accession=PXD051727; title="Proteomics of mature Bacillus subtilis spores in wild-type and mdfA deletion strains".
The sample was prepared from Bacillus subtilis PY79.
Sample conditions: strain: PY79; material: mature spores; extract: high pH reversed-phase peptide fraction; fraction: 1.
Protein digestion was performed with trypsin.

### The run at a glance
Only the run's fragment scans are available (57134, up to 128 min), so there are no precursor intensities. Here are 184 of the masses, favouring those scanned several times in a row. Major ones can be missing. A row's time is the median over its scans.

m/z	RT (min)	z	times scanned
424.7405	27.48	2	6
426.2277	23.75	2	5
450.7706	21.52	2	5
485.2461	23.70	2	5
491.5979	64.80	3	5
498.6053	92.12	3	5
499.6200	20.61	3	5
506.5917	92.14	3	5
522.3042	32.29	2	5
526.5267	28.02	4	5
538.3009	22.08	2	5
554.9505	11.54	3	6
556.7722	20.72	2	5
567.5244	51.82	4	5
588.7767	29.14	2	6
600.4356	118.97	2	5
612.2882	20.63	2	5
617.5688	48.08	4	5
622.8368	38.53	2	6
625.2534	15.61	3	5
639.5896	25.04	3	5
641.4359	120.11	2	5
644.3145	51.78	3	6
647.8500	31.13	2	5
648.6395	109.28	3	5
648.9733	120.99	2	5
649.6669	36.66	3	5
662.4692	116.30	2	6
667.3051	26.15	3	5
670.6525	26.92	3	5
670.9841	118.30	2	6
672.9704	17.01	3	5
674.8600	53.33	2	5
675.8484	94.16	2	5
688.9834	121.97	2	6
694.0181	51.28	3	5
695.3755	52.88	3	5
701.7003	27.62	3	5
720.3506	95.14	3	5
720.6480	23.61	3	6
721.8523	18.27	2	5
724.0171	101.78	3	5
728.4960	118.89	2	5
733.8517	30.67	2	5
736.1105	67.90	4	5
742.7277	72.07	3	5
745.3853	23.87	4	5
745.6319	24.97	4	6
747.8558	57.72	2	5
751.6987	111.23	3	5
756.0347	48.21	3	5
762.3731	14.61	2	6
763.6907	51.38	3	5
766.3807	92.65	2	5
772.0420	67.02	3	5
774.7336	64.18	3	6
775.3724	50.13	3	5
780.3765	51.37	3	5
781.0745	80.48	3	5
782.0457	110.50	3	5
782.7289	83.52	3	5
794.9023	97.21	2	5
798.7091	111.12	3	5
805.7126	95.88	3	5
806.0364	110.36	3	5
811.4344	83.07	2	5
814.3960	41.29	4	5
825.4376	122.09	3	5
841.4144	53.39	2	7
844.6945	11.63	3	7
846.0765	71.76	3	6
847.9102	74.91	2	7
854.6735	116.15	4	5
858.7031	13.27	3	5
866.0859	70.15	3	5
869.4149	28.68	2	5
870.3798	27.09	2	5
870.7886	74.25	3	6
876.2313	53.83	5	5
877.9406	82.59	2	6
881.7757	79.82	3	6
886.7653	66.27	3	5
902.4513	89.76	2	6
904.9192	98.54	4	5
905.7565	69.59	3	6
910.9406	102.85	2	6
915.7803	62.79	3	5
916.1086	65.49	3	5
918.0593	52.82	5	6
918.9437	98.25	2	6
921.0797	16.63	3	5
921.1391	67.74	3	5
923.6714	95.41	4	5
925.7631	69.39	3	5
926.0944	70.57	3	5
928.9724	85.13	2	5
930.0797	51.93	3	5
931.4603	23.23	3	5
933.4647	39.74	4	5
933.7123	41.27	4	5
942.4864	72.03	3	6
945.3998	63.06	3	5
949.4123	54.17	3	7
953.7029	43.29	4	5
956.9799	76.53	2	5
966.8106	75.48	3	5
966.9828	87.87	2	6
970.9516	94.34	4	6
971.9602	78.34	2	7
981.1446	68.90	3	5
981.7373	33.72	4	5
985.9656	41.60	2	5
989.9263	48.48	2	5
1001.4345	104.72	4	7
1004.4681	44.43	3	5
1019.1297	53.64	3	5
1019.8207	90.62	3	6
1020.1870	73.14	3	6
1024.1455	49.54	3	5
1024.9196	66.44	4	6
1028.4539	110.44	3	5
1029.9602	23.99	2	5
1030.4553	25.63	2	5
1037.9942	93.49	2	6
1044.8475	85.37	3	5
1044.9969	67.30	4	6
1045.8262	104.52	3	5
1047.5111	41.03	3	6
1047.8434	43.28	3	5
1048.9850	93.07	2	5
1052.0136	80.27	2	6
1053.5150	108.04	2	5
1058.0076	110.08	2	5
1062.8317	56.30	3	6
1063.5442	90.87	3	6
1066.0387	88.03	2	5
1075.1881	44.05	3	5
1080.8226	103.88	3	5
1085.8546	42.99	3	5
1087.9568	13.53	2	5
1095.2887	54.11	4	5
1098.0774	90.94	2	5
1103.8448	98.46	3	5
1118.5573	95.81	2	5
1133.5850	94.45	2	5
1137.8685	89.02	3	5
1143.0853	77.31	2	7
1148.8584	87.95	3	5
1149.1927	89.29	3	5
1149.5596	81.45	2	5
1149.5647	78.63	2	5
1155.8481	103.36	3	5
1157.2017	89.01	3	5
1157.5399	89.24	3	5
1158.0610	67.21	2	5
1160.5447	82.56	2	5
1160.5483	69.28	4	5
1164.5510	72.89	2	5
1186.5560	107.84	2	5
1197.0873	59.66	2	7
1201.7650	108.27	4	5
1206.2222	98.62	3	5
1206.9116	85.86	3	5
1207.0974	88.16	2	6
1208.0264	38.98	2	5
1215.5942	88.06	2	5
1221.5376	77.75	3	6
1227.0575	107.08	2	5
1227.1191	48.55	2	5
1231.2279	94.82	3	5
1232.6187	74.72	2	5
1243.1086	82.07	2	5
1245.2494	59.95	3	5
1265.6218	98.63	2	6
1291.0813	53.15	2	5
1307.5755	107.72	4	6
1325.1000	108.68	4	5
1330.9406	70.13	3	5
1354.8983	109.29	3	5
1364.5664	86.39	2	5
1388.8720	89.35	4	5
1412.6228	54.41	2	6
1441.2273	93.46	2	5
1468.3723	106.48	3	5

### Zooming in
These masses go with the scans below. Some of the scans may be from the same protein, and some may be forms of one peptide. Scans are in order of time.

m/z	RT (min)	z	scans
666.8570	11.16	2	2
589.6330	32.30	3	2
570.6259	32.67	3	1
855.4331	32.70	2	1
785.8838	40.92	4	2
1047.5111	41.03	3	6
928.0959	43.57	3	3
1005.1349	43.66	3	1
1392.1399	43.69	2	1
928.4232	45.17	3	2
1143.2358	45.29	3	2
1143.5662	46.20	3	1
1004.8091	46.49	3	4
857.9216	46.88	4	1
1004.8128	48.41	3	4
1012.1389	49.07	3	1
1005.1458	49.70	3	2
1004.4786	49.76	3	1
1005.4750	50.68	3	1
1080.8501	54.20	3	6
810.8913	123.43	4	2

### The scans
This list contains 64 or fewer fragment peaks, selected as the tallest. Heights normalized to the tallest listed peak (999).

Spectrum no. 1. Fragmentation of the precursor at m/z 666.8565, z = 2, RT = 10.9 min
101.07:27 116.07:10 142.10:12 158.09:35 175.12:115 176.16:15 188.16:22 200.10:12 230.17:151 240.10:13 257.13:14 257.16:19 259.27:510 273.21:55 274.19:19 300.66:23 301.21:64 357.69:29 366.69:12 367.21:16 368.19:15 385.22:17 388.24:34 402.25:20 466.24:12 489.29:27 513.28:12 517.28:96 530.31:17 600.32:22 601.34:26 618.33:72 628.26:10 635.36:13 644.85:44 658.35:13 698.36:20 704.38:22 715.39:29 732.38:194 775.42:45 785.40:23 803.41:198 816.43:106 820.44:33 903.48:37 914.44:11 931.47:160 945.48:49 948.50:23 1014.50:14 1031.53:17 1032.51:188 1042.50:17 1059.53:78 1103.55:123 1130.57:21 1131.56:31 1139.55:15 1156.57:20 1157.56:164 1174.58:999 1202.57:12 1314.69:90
Identified fragments: 175.12: y1 +R, 274.19: y2 +V, 402.25: y3 +Q, 530.31: y4 +Q, 601.34: y5 +A, 715.39: y6 +N, 816.43: y7 +T, 945.48: y8 +E, 1032.51: y9 +S, 301.21: b1 +(+229.16)-A, 388.24: b2 +S, 517.28: b3 +E, 618.33: b4 +T, 732.38: b5 +N, 803.41: b6 +A, 931.47: b7 +Q, 1059.53: b8 +Q, 158.09: y1-17, 257.16: y2-17, 385.22: y3-17, 513.28: y4-17, 698.36: y6-17, 1014.50: y9-18, 600.32: b4-18, 785.40: b6-18, 914.44: b7-17, 1042.50: b8-17, 273.21: a1, 489.29: a3, 704.38: a5, 775.42: a6, 903.48: a7, 1031.53: a8, 658.35: precursor-17(2+), 200.10: internal-AQ, 257.13: internal-QQ, 101.07: Imm-Q, 230.17: whole tag
Sequence: (+229.16)-ASETNAQQVR, almost certain

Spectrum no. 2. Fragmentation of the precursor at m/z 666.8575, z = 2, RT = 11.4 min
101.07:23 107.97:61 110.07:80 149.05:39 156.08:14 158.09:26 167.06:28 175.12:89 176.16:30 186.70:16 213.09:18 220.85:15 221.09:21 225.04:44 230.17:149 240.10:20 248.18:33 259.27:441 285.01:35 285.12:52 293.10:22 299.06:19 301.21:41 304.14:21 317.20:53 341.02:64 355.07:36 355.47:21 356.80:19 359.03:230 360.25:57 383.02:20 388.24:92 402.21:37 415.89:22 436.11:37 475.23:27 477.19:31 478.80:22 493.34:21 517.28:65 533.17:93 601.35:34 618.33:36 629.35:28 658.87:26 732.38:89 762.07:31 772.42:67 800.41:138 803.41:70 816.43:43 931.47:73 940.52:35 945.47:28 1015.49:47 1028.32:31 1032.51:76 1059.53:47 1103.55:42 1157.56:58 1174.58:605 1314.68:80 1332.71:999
The same precursor as scan 1. The peaks in common include scan 1's b6, b7, b8, y1, y5, y7, y8 and y9.
Identified fragments: 175.12: y1 +R, 601.35: y5, 816.43: y7 +TN, 945.47: y8 +E, 1032.51: y9 +S, 301.21: b1 +(+229.16)-A, 388.24: b2 +S, 517.28: b3 +E, 618.33: b4 +T, 732.38: b5 +N, 803.41: b6 +A, 931.47: b7 +Q, 1059.53: b8 +Q, 158.09: y1-17, 1015.49: y9-17, 360.25: a2, 1332.71: precursor, 101.07: Imm-Q, 230.17: whole tag
Sequence: (+229.16)-ASETNAQQVR, almost certain

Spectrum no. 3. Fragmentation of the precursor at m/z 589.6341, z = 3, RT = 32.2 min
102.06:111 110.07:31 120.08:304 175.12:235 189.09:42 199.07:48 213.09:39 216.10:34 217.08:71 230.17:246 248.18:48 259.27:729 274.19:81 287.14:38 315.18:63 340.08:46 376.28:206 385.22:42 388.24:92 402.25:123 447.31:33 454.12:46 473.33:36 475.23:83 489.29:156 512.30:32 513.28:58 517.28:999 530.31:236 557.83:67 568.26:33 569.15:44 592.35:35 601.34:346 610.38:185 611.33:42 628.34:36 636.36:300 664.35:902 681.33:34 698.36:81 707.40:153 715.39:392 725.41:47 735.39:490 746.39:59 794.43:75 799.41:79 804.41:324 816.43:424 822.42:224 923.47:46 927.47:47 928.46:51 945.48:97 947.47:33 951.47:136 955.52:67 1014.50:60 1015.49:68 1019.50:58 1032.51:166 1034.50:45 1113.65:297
Compared with scan 2, the neutral mass is about 434.18 Da heavier. Recurring here: that scan's y1, y5, y7, y8 and y9. Moved by the same mass: that scan's b1 to 735.39 (b5 here), b2 to 822.42 (b6 here), b3 to 951.47 (b7 here).
Identified fragments: 175.12: y1 +R, 274.19: y2 +V, 402.25: y3 +Q, 530.31: y4 +Q, 601.34: y5 +A, 715.39: y6 +N, 816.43: y7 +T, 945.48: y8 +E, 1032.51: y9 +S, 388.24: b2 +(+229.16)-GT, 517.28: b3 +E, 664.35: b4 +F, 735.39: b5 +A, 822.42: b6 +S, 951.47: b7 +E, 385.22: y3-17, 512.30: y4-18, 513.28: y4-17, 698.36: y6-17, 799.41: y7-17, 927.47: y8-18, 928.46: y8-17, 1014.50: y9-18, 1015.49: y9-17, 681.33: y12-18(2+), 804.41: b6-18, 1034.50: b8-18, 489.29: a3, 636.36: a4, 707.40: a5, 794.43: a6, 923.47: a7, 189.09: internal-SE-28, 199.07: internal-SE-18, 216.10: internal-TN, 217.08: internal-SE, 287.14: internal-TNA, 102.06: Imm-E, 120.08: Imm-F, 230.17: whole tag
Sequence: (+229.16)-GTEFASETNAQQVR, almost certain

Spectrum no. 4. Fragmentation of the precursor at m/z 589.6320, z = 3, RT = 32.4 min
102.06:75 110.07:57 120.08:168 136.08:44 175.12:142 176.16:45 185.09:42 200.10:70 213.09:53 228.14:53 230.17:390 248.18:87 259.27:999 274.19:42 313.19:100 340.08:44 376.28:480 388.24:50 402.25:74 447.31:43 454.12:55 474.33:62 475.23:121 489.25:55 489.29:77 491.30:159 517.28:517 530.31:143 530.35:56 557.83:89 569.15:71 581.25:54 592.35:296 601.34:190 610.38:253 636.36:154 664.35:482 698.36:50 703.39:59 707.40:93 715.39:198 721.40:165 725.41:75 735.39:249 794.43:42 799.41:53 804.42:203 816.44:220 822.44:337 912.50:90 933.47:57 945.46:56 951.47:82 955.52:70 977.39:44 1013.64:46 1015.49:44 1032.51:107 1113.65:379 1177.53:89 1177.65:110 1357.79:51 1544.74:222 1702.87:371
Same precursor as scan 3 and at about the same time. Shared peaks include scan 3's y1, y2, y3, y4, y5, y6, y7 and y9.
Identified fragments: 175.12: y1 +R, 274.19: y2 +V, 402.25: y3 +Q, 530.31: y4 +Q, 601.34: y5 +A, 715.39: y6 +N, 816.44: y7 +T, 1032.51: y9 +SE, 388.24: b2 +(+229.16)-GT, 517.28: b3 +E, 664.35: b4 +F, 735.39: b5 +A, 951.47: b7 +SE, 698.36: y6-17, 799.41: y7-17, 1015.49: y9-17, 804.42: b6-18, 489.29: a3, 636.36: a4, 707.40: a5, 102.06: Imm-E, 120.08: Imm-F, 230.17: whole tag
Sequence: (+229.16)-GTEFASETNAQQVR, almost certain

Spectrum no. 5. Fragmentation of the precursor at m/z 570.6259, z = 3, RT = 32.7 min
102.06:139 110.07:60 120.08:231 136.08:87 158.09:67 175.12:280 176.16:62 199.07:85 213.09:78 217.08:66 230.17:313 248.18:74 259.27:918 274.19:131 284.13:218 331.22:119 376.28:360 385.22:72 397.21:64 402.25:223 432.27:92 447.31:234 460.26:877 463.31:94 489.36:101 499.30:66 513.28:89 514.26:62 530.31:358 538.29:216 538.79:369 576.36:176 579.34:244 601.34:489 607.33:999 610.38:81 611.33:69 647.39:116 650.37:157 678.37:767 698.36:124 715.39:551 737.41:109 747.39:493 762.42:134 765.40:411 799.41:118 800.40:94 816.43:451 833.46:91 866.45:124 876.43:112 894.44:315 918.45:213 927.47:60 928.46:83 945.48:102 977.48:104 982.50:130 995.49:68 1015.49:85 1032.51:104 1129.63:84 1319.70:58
Relative to scan 4, the neutral mass is about 57.02 Da lighter. Recurring here: scan 4's y1, y2, y3, y4, y5, y6, y7 and y9. Shifted by that mass: that scan's b2 to 331.22 (b1 here), b3 to 460.26 (b2 here), b4 to 607.33 (b3 here), b5 to 678.37 (b4 here), b7 to 894.44 (b6 here).
Identified fragments: 175.12: y1 +R, 274.19: y2 +V, 402.25: y3 +Q, 530.31: y4 +Q, 601.34: y5 +A, 715.39: y6 +N, 816.43: y7 +T, 945.48: y8 +E, 1032.51: y9 +S, 331.22: b1 +(+229.16)-T, 460.26: b2 +E, 607.33: b3 +F, 678.37: b4 +A, 765.40: b5 +S, 894.44: b6 +E, 995.49: b7 +T, 158.09: y1-17, 385.22: y3-17, 513.28: y4-17, 698.36: y6-17, 799.41: y7-17, 927.47: y8-18, 928.46: y8-17, 1015.49: y9-17, 747.39: b5-18, 876.43: b6-18, 977.48: b7-18, 432.27: a2, 579.34: a3, 650.37: a4, 737.41: a5, 866.45: a6, 199.07: internal-SE-18, 217.08: internal-SE, 102.06: Imm-E, 120.08: Imm-F, 230.17: whole tag
Sequence: (+229.16)-TEFASETNAQQVR, almost certain

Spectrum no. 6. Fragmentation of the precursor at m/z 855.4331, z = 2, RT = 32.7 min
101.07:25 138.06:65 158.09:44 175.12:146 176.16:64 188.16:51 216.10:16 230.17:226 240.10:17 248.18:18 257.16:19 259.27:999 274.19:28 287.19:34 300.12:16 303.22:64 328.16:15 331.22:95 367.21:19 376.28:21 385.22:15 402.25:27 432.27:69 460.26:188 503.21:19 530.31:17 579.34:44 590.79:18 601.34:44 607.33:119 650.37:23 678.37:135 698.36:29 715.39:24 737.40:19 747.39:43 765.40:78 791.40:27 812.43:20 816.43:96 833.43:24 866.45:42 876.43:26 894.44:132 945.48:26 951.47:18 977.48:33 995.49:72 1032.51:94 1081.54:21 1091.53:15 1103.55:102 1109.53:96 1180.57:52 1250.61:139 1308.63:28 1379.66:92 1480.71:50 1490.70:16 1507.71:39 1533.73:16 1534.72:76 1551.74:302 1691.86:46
The same neutral mass as scan 5, in a different charge state and at about the same time. Recurring here: that scan's y2, y3, y4, y5, y6, y7, y8 and y9.
Identified fragments: 175.12: y1 +R, 274.19: y2 +V, 402.25: y3 +Q, 530.31: y4 +Q, 601.34: y5 +A, 715.39: y6 +N, 816.43: y7 +T, 945.48: y8 +E, 1032.51: y9 +S, 1103.55: y10 +A, 1250.61: y11 +F, 1379.66: y12 +E, 331.22: b1 +(+229.16)-T, 460.26: b2 +E, 607.33: b3 +F, 678.37: b4 +A, 765.40: b5 +S, 894.44: b6 +E, 995.49: b7 +T, 1109.53: b8 +N, 1180.57: b9 +A, 1308.63: b10 +Q, 158.09: y1-17, 257.16: y2-17, 385.22: y3-17, 698.36: y6-17, 747.39: b5-18, 876.43: b6-18, 977.48: b7-18, 1091.53: b8-18, 303.22: a1, 432.27: a2, 579.34: a3, 650.37: a4, 737.40: a5, 866.45: a6, 1081.54: a8, 216.10: internal-TN, 328.16: internal-AQQ, 101.07: Imm-Q, 230.17: whole tag
Sequence: (+229.16)-TEFASETNAQQVR, almost certain

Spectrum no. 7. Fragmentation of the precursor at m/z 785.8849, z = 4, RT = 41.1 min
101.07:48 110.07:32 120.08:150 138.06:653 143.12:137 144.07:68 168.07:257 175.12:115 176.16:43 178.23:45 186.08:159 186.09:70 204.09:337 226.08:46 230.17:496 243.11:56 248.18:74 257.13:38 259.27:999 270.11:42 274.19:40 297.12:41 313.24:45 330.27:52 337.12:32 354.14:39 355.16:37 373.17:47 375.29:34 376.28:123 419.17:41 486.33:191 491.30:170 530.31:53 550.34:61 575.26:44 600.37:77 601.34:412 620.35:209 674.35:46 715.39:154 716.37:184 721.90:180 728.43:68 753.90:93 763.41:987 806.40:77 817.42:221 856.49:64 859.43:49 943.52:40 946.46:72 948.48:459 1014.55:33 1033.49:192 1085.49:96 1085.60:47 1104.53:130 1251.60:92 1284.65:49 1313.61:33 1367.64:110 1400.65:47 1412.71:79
Identified fragments: 175.12: y1 +R, 274.19: y2 +V, 530.31: y4 +QQ, 601.34: y5 +A, 716.37: y6 +D, 817.42: y7 +T, 946.46: y8 +E, 1033.49: y9 +S, 1104.53: y10 +A, 1251.60: y11 +F, 486.33: b2 +K(+229.16)Q, 600.37: b3 +N, 728.43: b4 +Q, 856.49: b5 +Q, 943.52: b6 +S, 1014.55: b7 +A, 1085.60: b8 +A, 330.27: a1, 243.11: internal-GQG, 257.13: internal-AGQ, 101.07: Imm-Q, 120.08: Imm-F, 230.17: whole tag
Sequence: K(+229.16)QNQQSAAGQGQFGTEFASETDAQQVR, highly likely

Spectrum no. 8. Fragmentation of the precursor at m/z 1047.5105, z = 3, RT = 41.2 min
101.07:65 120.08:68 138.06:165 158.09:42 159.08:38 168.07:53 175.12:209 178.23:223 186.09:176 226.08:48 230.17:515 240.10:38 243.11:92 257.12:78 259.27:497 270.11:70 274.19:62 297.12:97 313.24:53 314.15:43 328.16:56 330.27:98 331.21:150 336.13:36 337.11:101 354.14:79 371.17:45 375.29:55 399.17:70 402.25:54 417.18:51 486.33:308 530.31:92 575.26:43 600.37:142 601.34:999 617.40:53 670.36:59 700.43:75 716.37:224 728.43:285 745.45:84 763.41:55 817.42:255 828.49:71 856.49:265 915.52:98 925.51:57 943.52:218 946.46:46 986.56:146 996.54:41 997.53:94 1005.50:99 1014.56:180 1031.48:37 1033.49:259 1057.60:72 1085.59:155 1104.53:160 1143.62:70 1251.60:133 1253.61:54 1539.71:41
Same neutral mass as scan 7, in a different charge state and at about the same time. Recurring here: that scan's y4, y5, y6, y7, y8, y9, y10 and y11.
Identified fragments: 175.12: y1 +R, 274.19: y2 +V, 402.25: y3 +Q, 530.31: y4 +Q, 601.34: y5 +A, 716.37: y6 +D, 817.42: y7 +T, 946.46: y8 +E, 1033.49: y9 +S, 1104.53: y10 +A, 1251.60: y11 +F, 486.33: b2 +K(+229.16)Q, 600.37: b3 +N, 728.43: b4 +Q, 856.49: b5 +Q, 943.52: b6 +S, 1014.56: b7 +A, 1085.59: b8 +A, 158.09: y1-17, 925.51: b6-18, 996.54: b7-18, 997.53: b7-17, 330.27: a1, 700.43: a4, 828.49: a5, 915.52: a6, 986.56: a7, 1057.60: a8, 159.08: internal-SA, 186.09: internal-GQ, 243.11: internal-QN, 257.12: internal-QQ, 314.15: internal-QGQ, 328.16: internal-AQQ, 371.17: internal-QNQ, 101.07: Imm-Q, 120.08: Imm-F, 230.17: whole tag
Sequence: K(+229.16)QNQQSAAGQGQFGTEFASETDAQQVR, almost certain

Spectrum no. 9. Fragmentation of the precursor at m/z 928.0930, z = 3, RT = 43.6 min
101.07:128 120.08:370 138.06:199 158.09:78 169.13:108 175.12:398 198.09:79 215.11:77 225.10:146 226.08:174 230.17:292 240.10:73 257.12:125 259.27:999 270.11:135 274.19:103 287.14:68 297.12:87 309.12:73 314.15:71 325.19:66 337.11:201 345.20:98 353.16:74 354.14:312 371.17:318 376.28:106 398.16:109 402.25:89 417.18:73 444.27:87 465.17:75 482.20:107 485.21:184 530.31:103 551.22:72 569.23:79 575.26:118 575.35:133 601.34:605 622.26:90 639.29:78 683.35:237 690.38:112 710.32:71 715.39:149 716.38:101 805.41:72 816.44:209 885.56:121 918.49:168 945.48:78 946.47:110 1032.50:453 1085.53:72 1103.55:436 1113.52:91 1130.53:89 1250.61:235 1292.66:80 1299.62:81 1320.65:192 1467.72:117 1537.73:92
Relative to scan 3, the neutral mass is about 1015.38 Da heavier. Shared peaks include scan 3's y2, y3, y4, y5, y6, y7, y8 and y9.
Identified fragments: 175.12: y1 +R, 274.19: y2 +V, 402.25: y3 +Q, 530.31: y4 +Q, 601.34: y5 +A, 715.39: y6 +N, 816.44: y7 +T, 945.48: y8 +E, 1032.50: y9 +S, 1103.55: y10 +A, 1250.61: y11 +F, 1537.73: y14 +GTE, 371.17: b3 +QNQ, 158.09: y1-17, 1085.53: y10-18, 225.10: b2-18, 226.08: b2-17, 353.16: b3-18, 354.14: b3-17, 482.20: b4-17, 569.23: b5-17, 639.29: b6-18, 710.32: b7-18, 101.07: a1, 215.11: a2, 257.12: internal-QQ, 287.14: internal-QSA, 314.15: internal-QGQ, 120.08: Imm-F
Sequence: QNQQSAAGQGQFGTEFASETNAQQVR, almost certain

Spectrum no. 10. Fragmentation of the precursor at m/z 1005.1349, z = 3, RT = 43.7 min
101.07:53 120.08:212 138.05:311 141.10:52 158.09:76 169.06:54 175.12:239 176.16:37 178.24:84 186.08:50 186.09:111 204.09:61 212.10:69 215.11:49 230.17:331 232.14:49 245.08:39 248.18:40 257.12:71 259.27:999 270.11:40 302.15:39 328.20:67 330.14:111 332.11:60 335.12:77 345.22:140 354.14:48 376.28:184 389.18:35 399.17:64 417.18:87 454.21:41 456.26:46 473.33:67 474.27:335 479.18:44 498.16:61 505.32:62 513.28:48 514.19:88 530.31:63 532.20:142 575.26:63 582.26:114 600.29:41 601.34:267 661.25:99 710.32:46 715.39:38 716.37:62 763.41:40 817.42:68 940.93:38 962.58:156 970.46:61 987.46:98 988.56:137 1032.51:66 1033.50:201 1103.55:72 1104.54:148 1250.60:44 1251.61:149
Identified fragments: 175.12: y1 +R, 530.31: y4 +QQV, 601.34: y5 +A, 716.37: y6 +N(+0.98), 817.42: y7 +T, 1033.50: y9 +SE, 1104.54: y10 +A, 1251.61: y11 +F, 158.09: y1-17, 513.28: y4-17, 257.12: internal-AGQ, 101.07: Imm-Q, 120.08: Imm-F, 230.17: whole tag
Sequence: (+229.16)-QN(+0.98)QQSAAGQGQFGTEFASETN(+0.98)AQQVR, less likely; or (+229.16)-QNQQ(+0.98)SAAGQGQFGTEFASETN(+0.98)AQQVR, less likely; or (+229.16)-QNQQSAAGQGQ(+0.98)FGTEFASETN(+0.98)AQQVR, less likely; or (+229.16)-QNQ(+0.98)QSAAGQGQFGTEFASETN(+0.98)AQQVR, less likely
The site of the modification is ambiguous.

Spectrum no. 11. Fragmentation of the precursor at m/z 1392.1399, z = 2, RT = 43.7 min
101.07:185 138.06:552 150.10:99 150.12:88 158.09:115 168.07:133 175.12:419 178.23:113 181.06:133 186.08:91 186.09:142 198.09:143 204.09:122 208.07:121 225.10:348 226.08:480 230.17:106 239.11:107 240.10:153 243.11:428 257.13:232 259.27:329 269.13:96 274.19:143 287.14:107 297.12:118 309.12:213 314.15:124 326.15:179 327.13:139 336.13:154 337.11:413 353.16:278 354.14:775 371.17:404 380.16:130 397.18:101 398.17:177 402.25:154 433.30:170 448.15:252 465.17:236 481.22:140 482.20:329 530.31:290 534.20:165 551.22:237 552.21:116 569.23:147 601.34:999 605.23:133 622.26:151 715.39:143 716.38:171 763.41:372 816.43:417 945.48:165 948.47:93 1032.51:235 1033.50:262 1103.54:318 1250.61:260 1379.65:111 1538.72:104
Relative to scan 8, this peptide measures about 357.24 Da lighter. The peaks in common include scan 8's y1, y2, y3, y4, y5, y6 and y9.
Identified fragments: 175.12: y1 +R, 274.19: y2 +V, 402.25: y3 +Q, 530.31: y4 +Q, 601.34: y5 +A, 716.38: y6 +D, 1033.50: y9 +SET, 1538.72: y14, 243.11: b2 +QN, 371.17: b3 +Q, 158.09: y1-17, 225.10: b2-18, 226.08: b2-17, 353.16: b3-18, 354.14: b3-17, 481.22: b4-18, 482.20: b4-17, 569.23: b5-17, 101.07: a1, 186.09: internal-GQ, 257.13: internal-QQ, 269.13: internal-QSA-18, 287.14: internal-QSA, 314.15: internal-QGQ
Sequence: QNQQSAAGQGQFGTEFASETDAQQVR, highly likely

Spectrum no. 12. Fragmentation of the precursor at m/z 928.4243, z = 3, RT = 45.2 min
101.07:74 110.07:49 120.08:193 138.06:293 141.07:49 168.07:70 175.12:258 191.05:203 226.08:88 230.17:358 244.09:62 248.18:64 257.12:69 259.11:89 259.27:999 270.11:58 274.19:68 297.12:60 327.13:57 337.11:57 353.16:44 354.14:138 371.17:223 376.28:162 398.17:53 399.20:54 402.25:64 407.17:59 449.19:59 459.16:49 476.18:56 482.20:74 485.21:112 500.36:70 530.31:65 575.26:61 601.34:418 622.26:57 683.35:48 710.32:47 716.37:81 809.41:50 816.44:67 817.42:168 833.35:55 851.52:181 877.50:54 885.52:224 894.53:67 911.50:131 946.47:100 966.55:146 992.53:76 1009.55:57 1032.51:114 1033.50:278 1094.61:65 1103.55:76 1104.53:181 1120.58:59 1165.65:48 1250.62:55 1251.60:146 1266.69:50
The same neutral mass as scan 11, at another charge, but 2 min later. Recurring here: scan 11's b3, y1, y2, y3, y4, y5, y6 and y9.
Identified fragments: 175.12: y1 +R, 274.19: y2 +V, 402.25: y3 +Q, 530.31: y4 +Q, 601.34: y5 +A, 716.37: y6 +D, 817.42: y7 +T, 946.47: y8 +E, 1033.50: y9 +S, 1104.53: y10 +A, 1251.60: y11 +F, 371.17: b3 +QNQ, 226.08: b2-17, 353.16: b3-18, 354.14: b3-17, 482.20: b4-17, 710.32: b7-18, 101.07: a1, 257.12: internal-AGQ, 120.08: Imm-F
Sequence: QNQQSAAGQGQFGTEFASETDAQQVR, highly likely

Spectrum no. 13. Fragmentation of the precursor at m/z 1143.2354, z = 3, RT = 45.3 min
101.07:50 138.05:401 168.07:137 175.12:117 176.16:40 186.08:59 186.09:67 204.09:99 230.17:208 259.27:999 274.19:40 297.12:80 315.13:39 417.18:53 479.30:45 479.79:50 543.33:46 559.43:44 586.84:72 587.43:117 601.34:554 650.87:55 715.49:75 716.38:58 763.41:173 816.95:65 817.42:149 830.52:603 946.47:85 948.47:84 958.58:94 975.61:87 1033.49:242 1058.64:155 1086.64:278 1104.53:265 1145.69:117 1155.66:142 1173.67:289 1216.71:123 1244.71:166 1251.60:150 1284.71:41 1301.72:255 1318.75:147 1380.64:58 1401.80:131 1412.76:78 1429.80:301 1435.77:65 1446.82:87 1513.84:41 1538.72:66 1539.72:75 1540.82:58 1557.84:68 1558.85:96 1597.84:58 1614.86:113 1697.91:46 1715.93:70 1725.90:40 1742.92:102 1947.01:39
Identified fragments: 175.12: y1 +R, 274.19: y2 +V, 601.34: y5 +AQQ, 817.42: y7 +TD, 946.47: y8 +E, 1033.49: y9 +S, 1104.53: y10 +A, 1251.60: y11 +F, 1380.64: y12 +E, 1538.72: y14 +GT, 587.43: b1 +(+229.16)-K(+229.16), 715.49: b2 +Q, 830.52: b3 +N(+0.98), 958.58: b4 +Q, 479.79: b4(2+), 1086.64: b5 +Q, 1173.67: b6 +S, 1244.71: b7 +A, 1301.72: b8 +G, 1429.80: b9 +Q, 1557.84: b10 +Q, 1614.86: b11 +G, 1742.92: b12 +Q, 1947.01: b14 +FG, 1155.66: b6-18, 1284.71: b8-17, 1412.76: b9-17, 1540.82: b10-17, 1597.84: b11-17, 1725.90: b12-17, 559.43: a1, 1058.64: a5, 1216.71: a7, 186.09: internal-GQ, 315.13: internal-DAQ, 101.07: Imm-Q, 230.17: whole tag, 1539.72: y14 13C, 1558.85: b10 13C
Sequence: (+229.16)-K(+229.16)QN(+0.98)QQSAGQQGQFGTEFASETDAQQVR, highly likely

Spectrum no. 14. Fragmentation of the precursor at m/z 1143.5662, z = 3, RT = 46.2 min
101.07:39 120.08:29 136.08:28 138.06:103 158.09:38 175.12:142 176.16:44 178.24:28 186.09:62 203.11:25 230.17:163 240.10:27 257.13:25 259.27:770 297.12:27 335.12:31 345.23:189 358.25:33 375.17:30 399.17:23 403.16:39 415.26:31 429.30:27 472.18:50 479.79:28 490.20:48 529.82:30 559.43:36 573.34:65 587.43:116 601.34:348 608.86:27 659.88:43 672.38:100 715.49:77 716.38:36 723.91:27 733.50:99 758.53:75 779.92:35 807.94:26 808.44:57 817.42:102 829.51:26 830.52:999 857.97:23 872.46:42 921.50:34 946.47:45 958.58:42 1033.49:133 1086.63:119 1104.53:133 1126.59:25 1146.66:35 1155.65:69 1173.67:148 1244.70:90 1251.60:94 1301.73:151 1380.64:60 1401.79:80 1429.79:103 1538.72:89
Identified fragments: 175.12: y1 +R, 601.34: y5, 716.38: y6 +D, 817.42: y7 +T, 946.47: y8 +E, 1033.49: y9 +S, 1104.53: y10 +A, 1251.60: y11 +F, 1380.64: y12 +E, 1538.72: y14 +GT, 587.43: b1 +(+229.16)-K(+229.16), 715.49: b2 +Q, 358.25: b2(2+), 830.52: b3 +N(+0.98), 958.58: b4 +Q, 479.79: b4(2+), 1086.63: b5 +Q, 1173.67: b6 +S, 1244.70: b7 +A, 1301.73: b8 +G, 1429.79: b9 +Q, 807.94: b11(2+) +QG, 158.09: y1-17, 1155.65: b6-18, 559.43: a1, 1401.79: a9, 186.09: internal-GQ, 257.13: internal-QQ, 101.07: Imm-Q, 120.08: Imm-F, 230.17: whole tag, 808.44: b11(2+) 13C
Sequence: (+229.16)-K(+229.16)QN(+0.98)QQSAGQQGQFGTEFASETDAQQVR isolated at M+1, about even; or (+229.16)-K(+229.16)QN(+0.98)QQSAGQQ(+0.98)GQFGTEFASETDAQQVR, less likely; or (+229.16)-K(+229.16)QN(+0.98)QQSAGQQGQ(+0.98)FGTEFASETDAQQVR, less likely

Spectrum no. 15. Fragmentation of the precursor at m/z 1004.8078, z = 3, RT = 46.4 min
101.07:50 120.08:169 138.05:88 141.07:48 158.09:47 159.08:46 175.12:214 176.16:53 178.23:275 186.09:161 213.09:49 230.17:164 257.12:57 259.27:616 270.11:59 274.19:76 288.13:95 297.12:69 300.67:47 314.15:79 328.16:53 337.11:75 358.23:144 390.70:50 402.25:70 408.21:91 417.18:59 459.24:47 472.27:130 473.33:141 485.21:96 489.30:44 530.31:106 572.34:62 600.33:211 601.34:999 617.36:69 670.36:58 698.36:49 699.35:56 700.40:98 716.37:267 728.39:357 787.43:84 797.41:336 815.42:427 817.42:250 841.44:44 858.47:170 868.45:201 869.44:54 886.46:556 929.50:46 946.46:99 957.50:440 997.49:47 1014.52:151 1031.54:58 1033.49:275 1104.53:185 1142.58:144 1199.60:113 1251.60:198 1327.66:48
Compared with scan 11, this peptide measures about 229.14 Da heavier. Shared peaks include that scan's y1, y2, y3, y4, y5, y6 and y9.
Identified fragments: 175.12: y1 +R, 274.19: y2 +V, 402.25: y3 +Q, 530.31: y4 +Q, 601.34: y5 +A, 716.37: y6 +D, 817.42: y7 +T, 946.46: y8 +E, 1033.49: y9 +S, 1104.53: y10 +A, 1251.60: y11 +F, 358.23: b1 +(+229.16)-Q, 472.27: b2 +N, 600.33: b3 +Q, 728.39: b4 +Q, 815.42: b5 +S, 886.46: b6 +A, 957.50: b7 +A, 1014.52: b8 +G, 1142.58: b9 +Q, 1199.60: b10 +G, 1327.66: b11 +Q, 158.09: y1-17, 698.36: y6-18, 699.35: y6-17, 797.41: b5-18, 868.45: b6-18, 869.44: b6-17, 997.49: b8-17, 572.34: a3, 700.40: a4, 787.43: a5, 858.47: a6, 929.50: a7, 141.07: internal-SA-18, 159.08: internal-SA, 186.09: internal-GQ, 257.12: internal-QQ, 314.15: internal-QGQ, 328.16: internal-AQQ, 101.07: Imm-Q, 120.08: Imm-F, 230.17: whole tag
Sequence: (+229.16)-QNQQSAAGQGQFGTEFASETDAQQVR, almost certain

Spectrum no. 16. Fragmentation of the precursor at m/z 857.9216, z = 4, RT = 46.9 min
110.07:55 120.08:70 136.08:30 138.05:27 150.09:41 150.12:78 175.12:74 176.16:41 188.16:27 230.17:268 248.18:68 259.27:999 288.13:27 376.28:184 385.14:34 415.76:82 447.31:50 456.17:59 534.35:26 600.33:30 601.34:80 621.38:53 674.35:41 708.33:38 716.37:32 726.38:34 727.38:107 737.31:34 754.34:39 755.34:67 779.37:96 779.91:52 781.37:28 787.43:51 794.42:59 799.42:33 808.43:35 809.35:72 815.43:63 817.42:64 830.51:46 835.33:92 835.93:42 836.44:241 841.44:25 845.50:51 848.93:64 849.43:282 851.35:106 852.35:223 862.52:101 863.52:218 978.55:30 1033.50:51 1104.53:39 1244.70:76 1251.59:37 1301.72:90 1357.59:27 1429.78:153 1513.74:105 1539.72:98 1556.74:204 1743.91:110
Compared with scan 13, this peptide measures about 0.97 Da heavier. Recurring here: scan 13's b8, b9, y1, y5, y7, y9, y10 and y11. Moved by the same mass: that scan's b12 to 1743.91.
Identified fragments: 175.12: y1 +R, 601.34: y5, 716.37: y6 +D, 817.42: y7 +T, 1033.50: y9 +SE, 1104.53: y10 +A, 1251.59: y11 +F, 1357.59: y25(2+), 830.51: b3 +(+229.16)-K(+229.16)QN(+0.98), 415.76: b3(2+), 1244.70: b7, 1301.72: b8 +G, 1429.78: b9 +Q, 779.91: b10(2+) +Q(+0.98), 808.43: b11(2+) +G, 1743.91: b12 +Q, 799.42: y7-18, 120.08: Imm-F, 230.17: whole tag
Sequence: (+229.16)-K(+229.16)QN(+0.98)QQSAGQQ(+0.98)GQFGTEFASETDAQQVR, more likely than not; or (+229.16)-K(+229.16)QN(+0.98)QQSAGQ(+0.98)QGQFGTEFASETDAQQVR, less likely; or (+229.16)-K(+229.16)Q(+0.98)NQQSAGQQ(+0.98)GQFGTEFASETDAQQVR, less likely; or (+229.16)-K(+229.16)QN(+0.98)QQSAGQQGQ(+0.98)FGTEFASETDAQQVR, less likely
The site of the modification is ambiguous.

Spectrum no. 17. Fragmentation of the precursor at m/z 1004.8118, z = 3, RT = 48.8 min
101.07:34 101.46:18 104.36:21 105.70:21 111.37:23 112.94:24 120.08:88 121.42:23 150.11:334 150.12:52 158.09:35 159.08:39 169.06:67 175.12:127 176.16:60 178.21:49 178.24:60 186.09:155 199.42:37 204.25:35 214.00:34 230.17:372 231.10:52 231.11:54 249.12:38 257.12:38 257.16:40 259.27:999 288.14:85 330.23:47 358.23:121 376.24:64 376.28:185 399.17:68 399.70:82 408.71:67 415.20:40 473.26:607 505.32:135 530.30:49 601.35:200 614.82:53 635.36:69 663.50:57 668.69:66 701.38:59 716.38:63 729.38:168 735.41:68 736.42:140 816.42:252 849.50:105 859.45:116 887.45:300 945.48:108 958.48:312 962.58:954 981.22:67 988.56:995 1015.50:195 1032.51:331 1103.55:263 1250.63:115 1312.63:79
Against scan 9, this peptide measures about 230.16 Da heavier. Shared peaks include scan 9's y1, y4, y5, y8, y9, y10 and y11.
Identified fragments: 175.12: y1 +R, 530.30: y4 +QQV, 601.35: y5 +A, 945.48: y8 +ETN, 1032.51: y9 +S, 1103.55: y10 +A, 1250.63: y11 +F, 358.23: b1 +(+229.16)-Q, 473.26: b2 +N(+0.98), 729.38: b4 +QQ, 816.42: b5 +S, 887.45: b6 +A, 958.48: b7 +A, 1015.50: b8 +G, 158.09: y1-17, 257.16: y2-17, 330.23: a1, 701.38: a4, 859.45: a6, 257.12: internal-AGQ, 415.20: internal-QQSA, 101.07: Imm-Q, 120.08: Imm-F, 230.17: whole tag
Sequence: (+229.16)-QN(+0.98)QQSAAGQGQFGTEFASETNAQQVR, almost certain

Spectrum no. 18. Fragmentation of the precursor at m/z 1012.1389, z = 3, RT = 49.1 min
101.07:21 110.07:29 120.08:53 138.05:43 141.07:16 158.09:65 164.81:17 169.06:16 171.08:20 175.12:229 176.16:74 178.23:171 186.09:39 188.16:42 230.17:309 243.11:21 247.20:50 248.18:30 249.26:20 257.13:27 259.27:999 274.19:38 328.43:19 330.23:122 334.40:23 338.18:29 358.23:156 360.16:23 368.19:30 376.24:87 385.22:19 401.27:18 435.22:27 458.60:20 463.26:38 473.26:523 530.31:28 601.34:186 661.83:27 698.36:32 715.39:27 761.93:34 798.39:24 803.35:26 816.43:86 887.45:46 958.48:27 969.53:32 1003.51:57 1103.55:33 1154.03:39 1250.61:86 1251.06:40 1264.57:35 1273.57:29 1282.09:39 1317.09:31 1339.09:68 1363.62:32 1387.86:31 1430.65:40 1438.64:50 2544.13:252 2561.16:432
Identified fragments: 175.12: y1 +R, 274.19: y2 +V, 530.31: y4 +QQ, 601.34: y5 +A, 1273.57: y11, 1154.03: y22(2+), 1282.09: y24(2+) +QQ, 1339.09: y25(2+) +N, 358.23: b1 +(+229.16)-Q, 158.09: y1-17, 385.22: y3-17, 698.36: y6-18, 798.39: b5-17, 330.23: a1, 243.11: internal-GQG, 257.13: internal-AGQ, 101.07: Imm-Q, 120.08: Imm-F, 230.17: whole tag
Sequence: (+229.16)-QNQQSAAGQGQFGTEFASETDAQQVR plus a sodium ion in place of a proton (+21.982 Da), site not determined, about even

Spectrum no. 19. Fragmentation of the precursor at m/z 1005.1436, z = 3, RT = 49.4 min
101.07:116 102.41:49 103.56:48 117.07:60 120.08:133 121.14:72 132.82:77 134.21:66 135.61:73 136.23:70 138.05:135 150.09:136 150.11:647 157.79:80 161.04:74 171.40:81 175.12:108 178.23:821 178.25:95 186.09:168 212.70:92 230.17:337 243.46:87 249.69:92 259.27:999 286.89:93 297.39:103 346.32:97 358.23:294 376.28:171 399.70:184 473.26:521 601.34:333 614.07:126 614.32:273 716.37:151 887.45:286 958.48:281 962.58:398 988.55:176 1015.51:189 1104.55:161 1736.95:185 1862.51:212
Compared with scan 17, this peptide measures about 1.00 Da heavier. The peaks in common include scan 17's b1, b2, b6, b7, b8, y1 and y5. Shifted by that mass: that scan's y10 to 1104.55.
Identified fragments: 175.12: y1 +R, 601.34: y5, 716.37: y6 +N(+0.98), 1104.55: y10, 358.23: b1 +(+229.16)-Q, 473.26: b2 +N(+0.98), 887.45: b6, 958.48: b7 +A, 1015.51: b8 +G, 101.07: Imm-Q, 120.08: Imm-F, 230.17: whole tag
Sequence: (+229.16)-QN(+0.98)QQSAAGQGQFGTEFASETN(+0.98)AQQVR, highly likely

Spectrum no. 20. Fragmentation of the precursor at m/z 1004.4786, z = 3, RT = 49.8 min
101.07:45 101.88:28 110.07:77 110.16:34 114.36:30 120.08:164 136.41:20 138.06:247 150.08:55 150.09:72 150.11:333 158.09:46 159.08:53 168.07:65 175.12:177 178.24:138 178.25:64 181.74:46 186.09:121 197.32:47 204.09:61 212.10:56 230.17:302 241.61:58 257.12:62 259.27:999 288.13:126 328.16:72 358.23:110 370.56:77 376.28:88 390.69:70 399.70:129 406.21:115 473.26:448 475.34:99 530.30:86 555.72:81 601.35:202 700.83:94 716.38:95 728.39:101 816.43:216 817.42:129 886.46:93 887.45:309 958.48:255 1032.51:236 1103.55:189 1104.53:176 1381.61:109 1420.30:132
Compared with scan 9, the neutral mass is about 229.16 Da heavier. Recurring here: scan 9's y1, y4, y5, y7, y9 and y10.
Identified fragments: 175.12: y1 +R, 530.30: y4 +QQV, 601.35: y5 +A, 816.43: y7 +TN, 1032.51: y9 +SE, 1103.55: y10 +A, 358.23: b1 +(+229.16)-Q, 728.39: b4 +NQQ, 886.46: b6 +SA, 158.09: y1-17, 257.12: internal-AGQ, 328.16: internal-AQQ, 101.07: Imm-Q, 120.08: Imm-F, 230.17: whole tag
Sequence: (+229.16)-QNQQSAAGQGQFGTEFASETNAQQVR, highly likely

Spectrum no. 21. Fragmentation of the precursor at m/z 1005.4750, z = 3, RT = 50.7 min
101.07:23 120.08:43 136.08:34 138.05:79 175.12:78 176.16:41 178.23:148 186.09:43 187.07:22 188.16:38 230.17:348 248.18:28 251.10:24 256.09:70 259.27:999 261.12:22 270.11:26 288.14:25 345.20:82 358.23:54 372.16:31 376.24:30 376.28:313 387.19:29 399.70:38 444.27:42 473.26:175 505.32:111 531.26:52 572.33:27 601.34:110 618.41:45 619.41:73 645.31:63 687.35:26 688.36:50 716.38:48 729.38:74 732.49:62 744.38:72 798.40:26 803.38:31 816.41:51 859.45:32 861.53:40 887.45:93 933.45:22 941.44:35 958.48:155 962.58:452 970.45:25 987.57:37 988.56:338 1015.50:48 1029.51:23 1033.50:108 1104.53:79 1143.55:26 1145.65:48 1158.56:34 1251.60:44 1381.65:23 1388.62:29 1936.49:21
Identified fragments: 175.12: y1 +R, 601.34: y5, 716.38: y6 +D, 1033.50: y9 +SET, 1104.53: y10 +A, 1251.60: y11 +F, 358.23: b1 +(+229.16)-Q, 473.26: b2 +N(+0.98), 729.38: b4 +QQ, 816.41: b5 +S, 887.45: b6 +A, 958.48: b7 +A, 1015.50: b8 +G, 1143.55: b9 +Q, 798.40: b5-18, 941.44: b7-17, 859.45: a6, 101.07: Imm-Q, 120.08: Imm-F, 230.17: whole tag
Sequence: (+229.16)-QN(+0.98)QQSAAGQGQFGTEFASETDAQQVR isolated at M+1, highly likely

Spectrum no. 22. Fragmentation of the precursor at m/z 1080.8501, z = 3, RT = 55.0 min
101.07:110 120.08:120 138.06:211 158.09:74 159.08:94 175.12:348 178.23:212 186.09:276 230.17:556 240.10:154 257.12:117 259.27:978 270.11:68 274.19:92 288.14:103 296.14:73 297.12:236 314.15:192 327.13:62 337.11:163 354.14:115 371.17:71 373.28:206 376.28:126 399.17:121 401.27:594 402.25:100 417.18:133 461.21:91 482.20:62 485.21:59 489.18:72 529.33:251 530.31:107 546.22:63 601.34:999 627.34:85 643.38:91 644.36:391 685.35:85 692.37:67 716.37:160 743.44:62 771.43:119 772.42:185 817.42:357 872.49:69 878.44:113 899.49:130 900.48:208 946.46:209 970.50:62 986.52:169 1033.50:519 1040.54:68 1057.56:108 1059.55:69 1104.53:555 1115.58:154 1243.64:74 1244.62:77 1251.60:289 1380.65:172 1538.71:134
Against scan 7, this peptide measures about 100.02 Da heavier. Shared peaks include scan 7's y4, y5, y6, y7, y8, y9, y10 and y11.
Identified fragments: 175.12: y1 +R, 274.19: y2 +V, 402.25: y3 +Q, 530.31: y4 +Q, 601.34: y5 +A, 716.37: y6 +D, 817.42: y7 +T, 946.46: y8 +E, 1033.50: y9 +S, 1104.53: y10 +A, 1251.60: y11 +F, 1380.65: y12 +E, 1538.71: y14 +GT, 158.09: y1-17, 257.12: internal-AGQ, 314.15: internal-QGQ, 371.17: internal-QNQ, 461.21: internal-QGQF, 101.07: Imm-Q, 120.08: Imm-F, 230.17: whole tag
Sequence: (+229.16)-K(+100.02)QNQQSAAGQGQFGTEFASETDAQQVR, more likely than not

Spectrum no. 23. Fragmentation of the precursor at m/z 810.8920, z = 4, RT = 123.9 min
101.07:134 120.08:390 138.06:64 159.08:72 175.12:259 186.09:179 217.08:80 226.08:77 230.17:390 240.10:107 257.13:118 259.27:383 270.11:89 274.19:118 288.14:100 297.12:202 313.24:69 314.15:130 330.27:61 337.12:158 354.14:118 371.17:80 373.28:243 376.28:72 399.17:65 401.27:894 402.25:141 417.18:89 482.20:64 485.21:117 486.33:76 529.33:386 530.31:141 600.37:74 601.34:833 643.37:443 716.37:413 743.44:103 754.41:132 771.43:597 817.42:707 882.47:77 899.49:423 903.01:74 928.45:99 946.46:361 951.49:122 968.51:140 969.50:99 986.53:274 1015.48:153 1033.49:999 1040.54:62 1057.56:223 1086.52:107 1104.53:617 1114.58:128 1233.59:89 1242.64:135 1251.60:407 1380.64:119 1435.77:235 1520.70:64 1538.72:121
Identified fragments: no assignments
Sequence: unassigned

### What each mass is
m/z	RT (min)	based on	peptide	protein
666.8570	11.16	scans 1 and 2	(+229.16)-ASETNAQQVR	sspE
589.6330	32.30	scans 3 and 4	(+229.16)-GTEFASETNAQQVR	sspE
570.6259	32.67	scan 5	(+229.16)-TEFASETNAQQVR	sspE
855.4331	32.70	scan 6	(+229.16)-TEFASETNAQQVR	sspE
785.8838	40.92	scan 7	K(+229.16)QNQQSAAGQGQFGTEFASETDAQQVR	sspE (or a close relative)
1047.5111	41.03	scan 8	K(+229.16)QNQQSAAGQGQFGTEFASETDAQQVR	sspE (or a close relative)
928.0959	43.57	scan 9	QNQQSAAGQGQFGTEFASETNAQQVR	sspE
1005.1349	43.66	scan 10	(+229.16)-QN(+0.98)QQSAAGQGQFGTEFASETN(+0.98)AQQVR (only a guess)	sspE, if the peptide is right
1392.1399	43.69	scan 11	QNQQSAAGQGQFGTEFASETDAQQVR	sspE (or a close relative)
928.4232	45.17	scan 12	QNQQSAAGQGQFGTEFASETDAQQVR	sspE (or a close relative)
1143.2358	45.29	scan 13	(+229.16)-K(+229.16)QN(+0.98)QQSAGQQGQFGTEFASETDAQQVR	sspE
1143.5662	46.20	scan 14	(+229.16)-K(+229.16)QN(+0.98)QQSAGQQGQFGTEFASETDAQQVR isolated at M+1 (modification uncertain)	sspE
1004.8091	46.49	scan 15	(+229.16)-QNQQSAAGQGQFGTEFASETDAQQVR	sspE (or a close relative)
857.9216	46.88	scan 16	(+229.16)-K(+229.16)QN(+0.98)QQSAGQQ(+0.98)GQFGTEFASETDAQQVR (site uncertain)	sspE
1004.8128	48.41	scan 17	(+229.16)-QN(+0.98)QQSAAGQGQFGTEFASETNAQQVR	sspE
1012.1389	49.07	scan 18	(+229.16)-QNQQSAAGQGQFGTEFASETDAQQVR with a sodium ion in place of a proton (+21.982 Da) (unlocalised) (only a guess)	sspE (or a close relative), if the peptide is right
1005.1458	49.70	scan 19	(+229.16)-QN(+0.98)QQSAAGQGQFGTEFASETN(+0.98)AQQVR	sspE
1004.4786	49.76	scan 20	(+229.16)-QNQQSAAGQGQFGTEFASETNAQQVR	sspE
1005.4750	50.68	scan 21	(+229.16)-QN(+0.98)QQSAAGQGQFGTEFASETDAQQVR isolated at M+1	sspE (or a close relative)
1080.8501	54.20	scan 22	(+229.16)-K(+100.02)QNQQSAAGQGQFGTEFASETDAQQVR (uncertain)	sspE (or a close relative), if the peptide is right
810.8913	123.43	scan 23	unknown	-

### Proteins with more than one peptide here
- Scans 1, 2, 3, 4, 5, 6, 7, 8, 9, 11, 12, 13, 14, 15, 16, 17, 19, 20 and 21: 7 peptides of Small, acid-soluble spore protein gamma-type (sspE, P07784). These scans cover residues 17-70 of its 84 residues. 2 of the peptides could also come from a close relative. Scans 10, 18 and 22 may belong here too.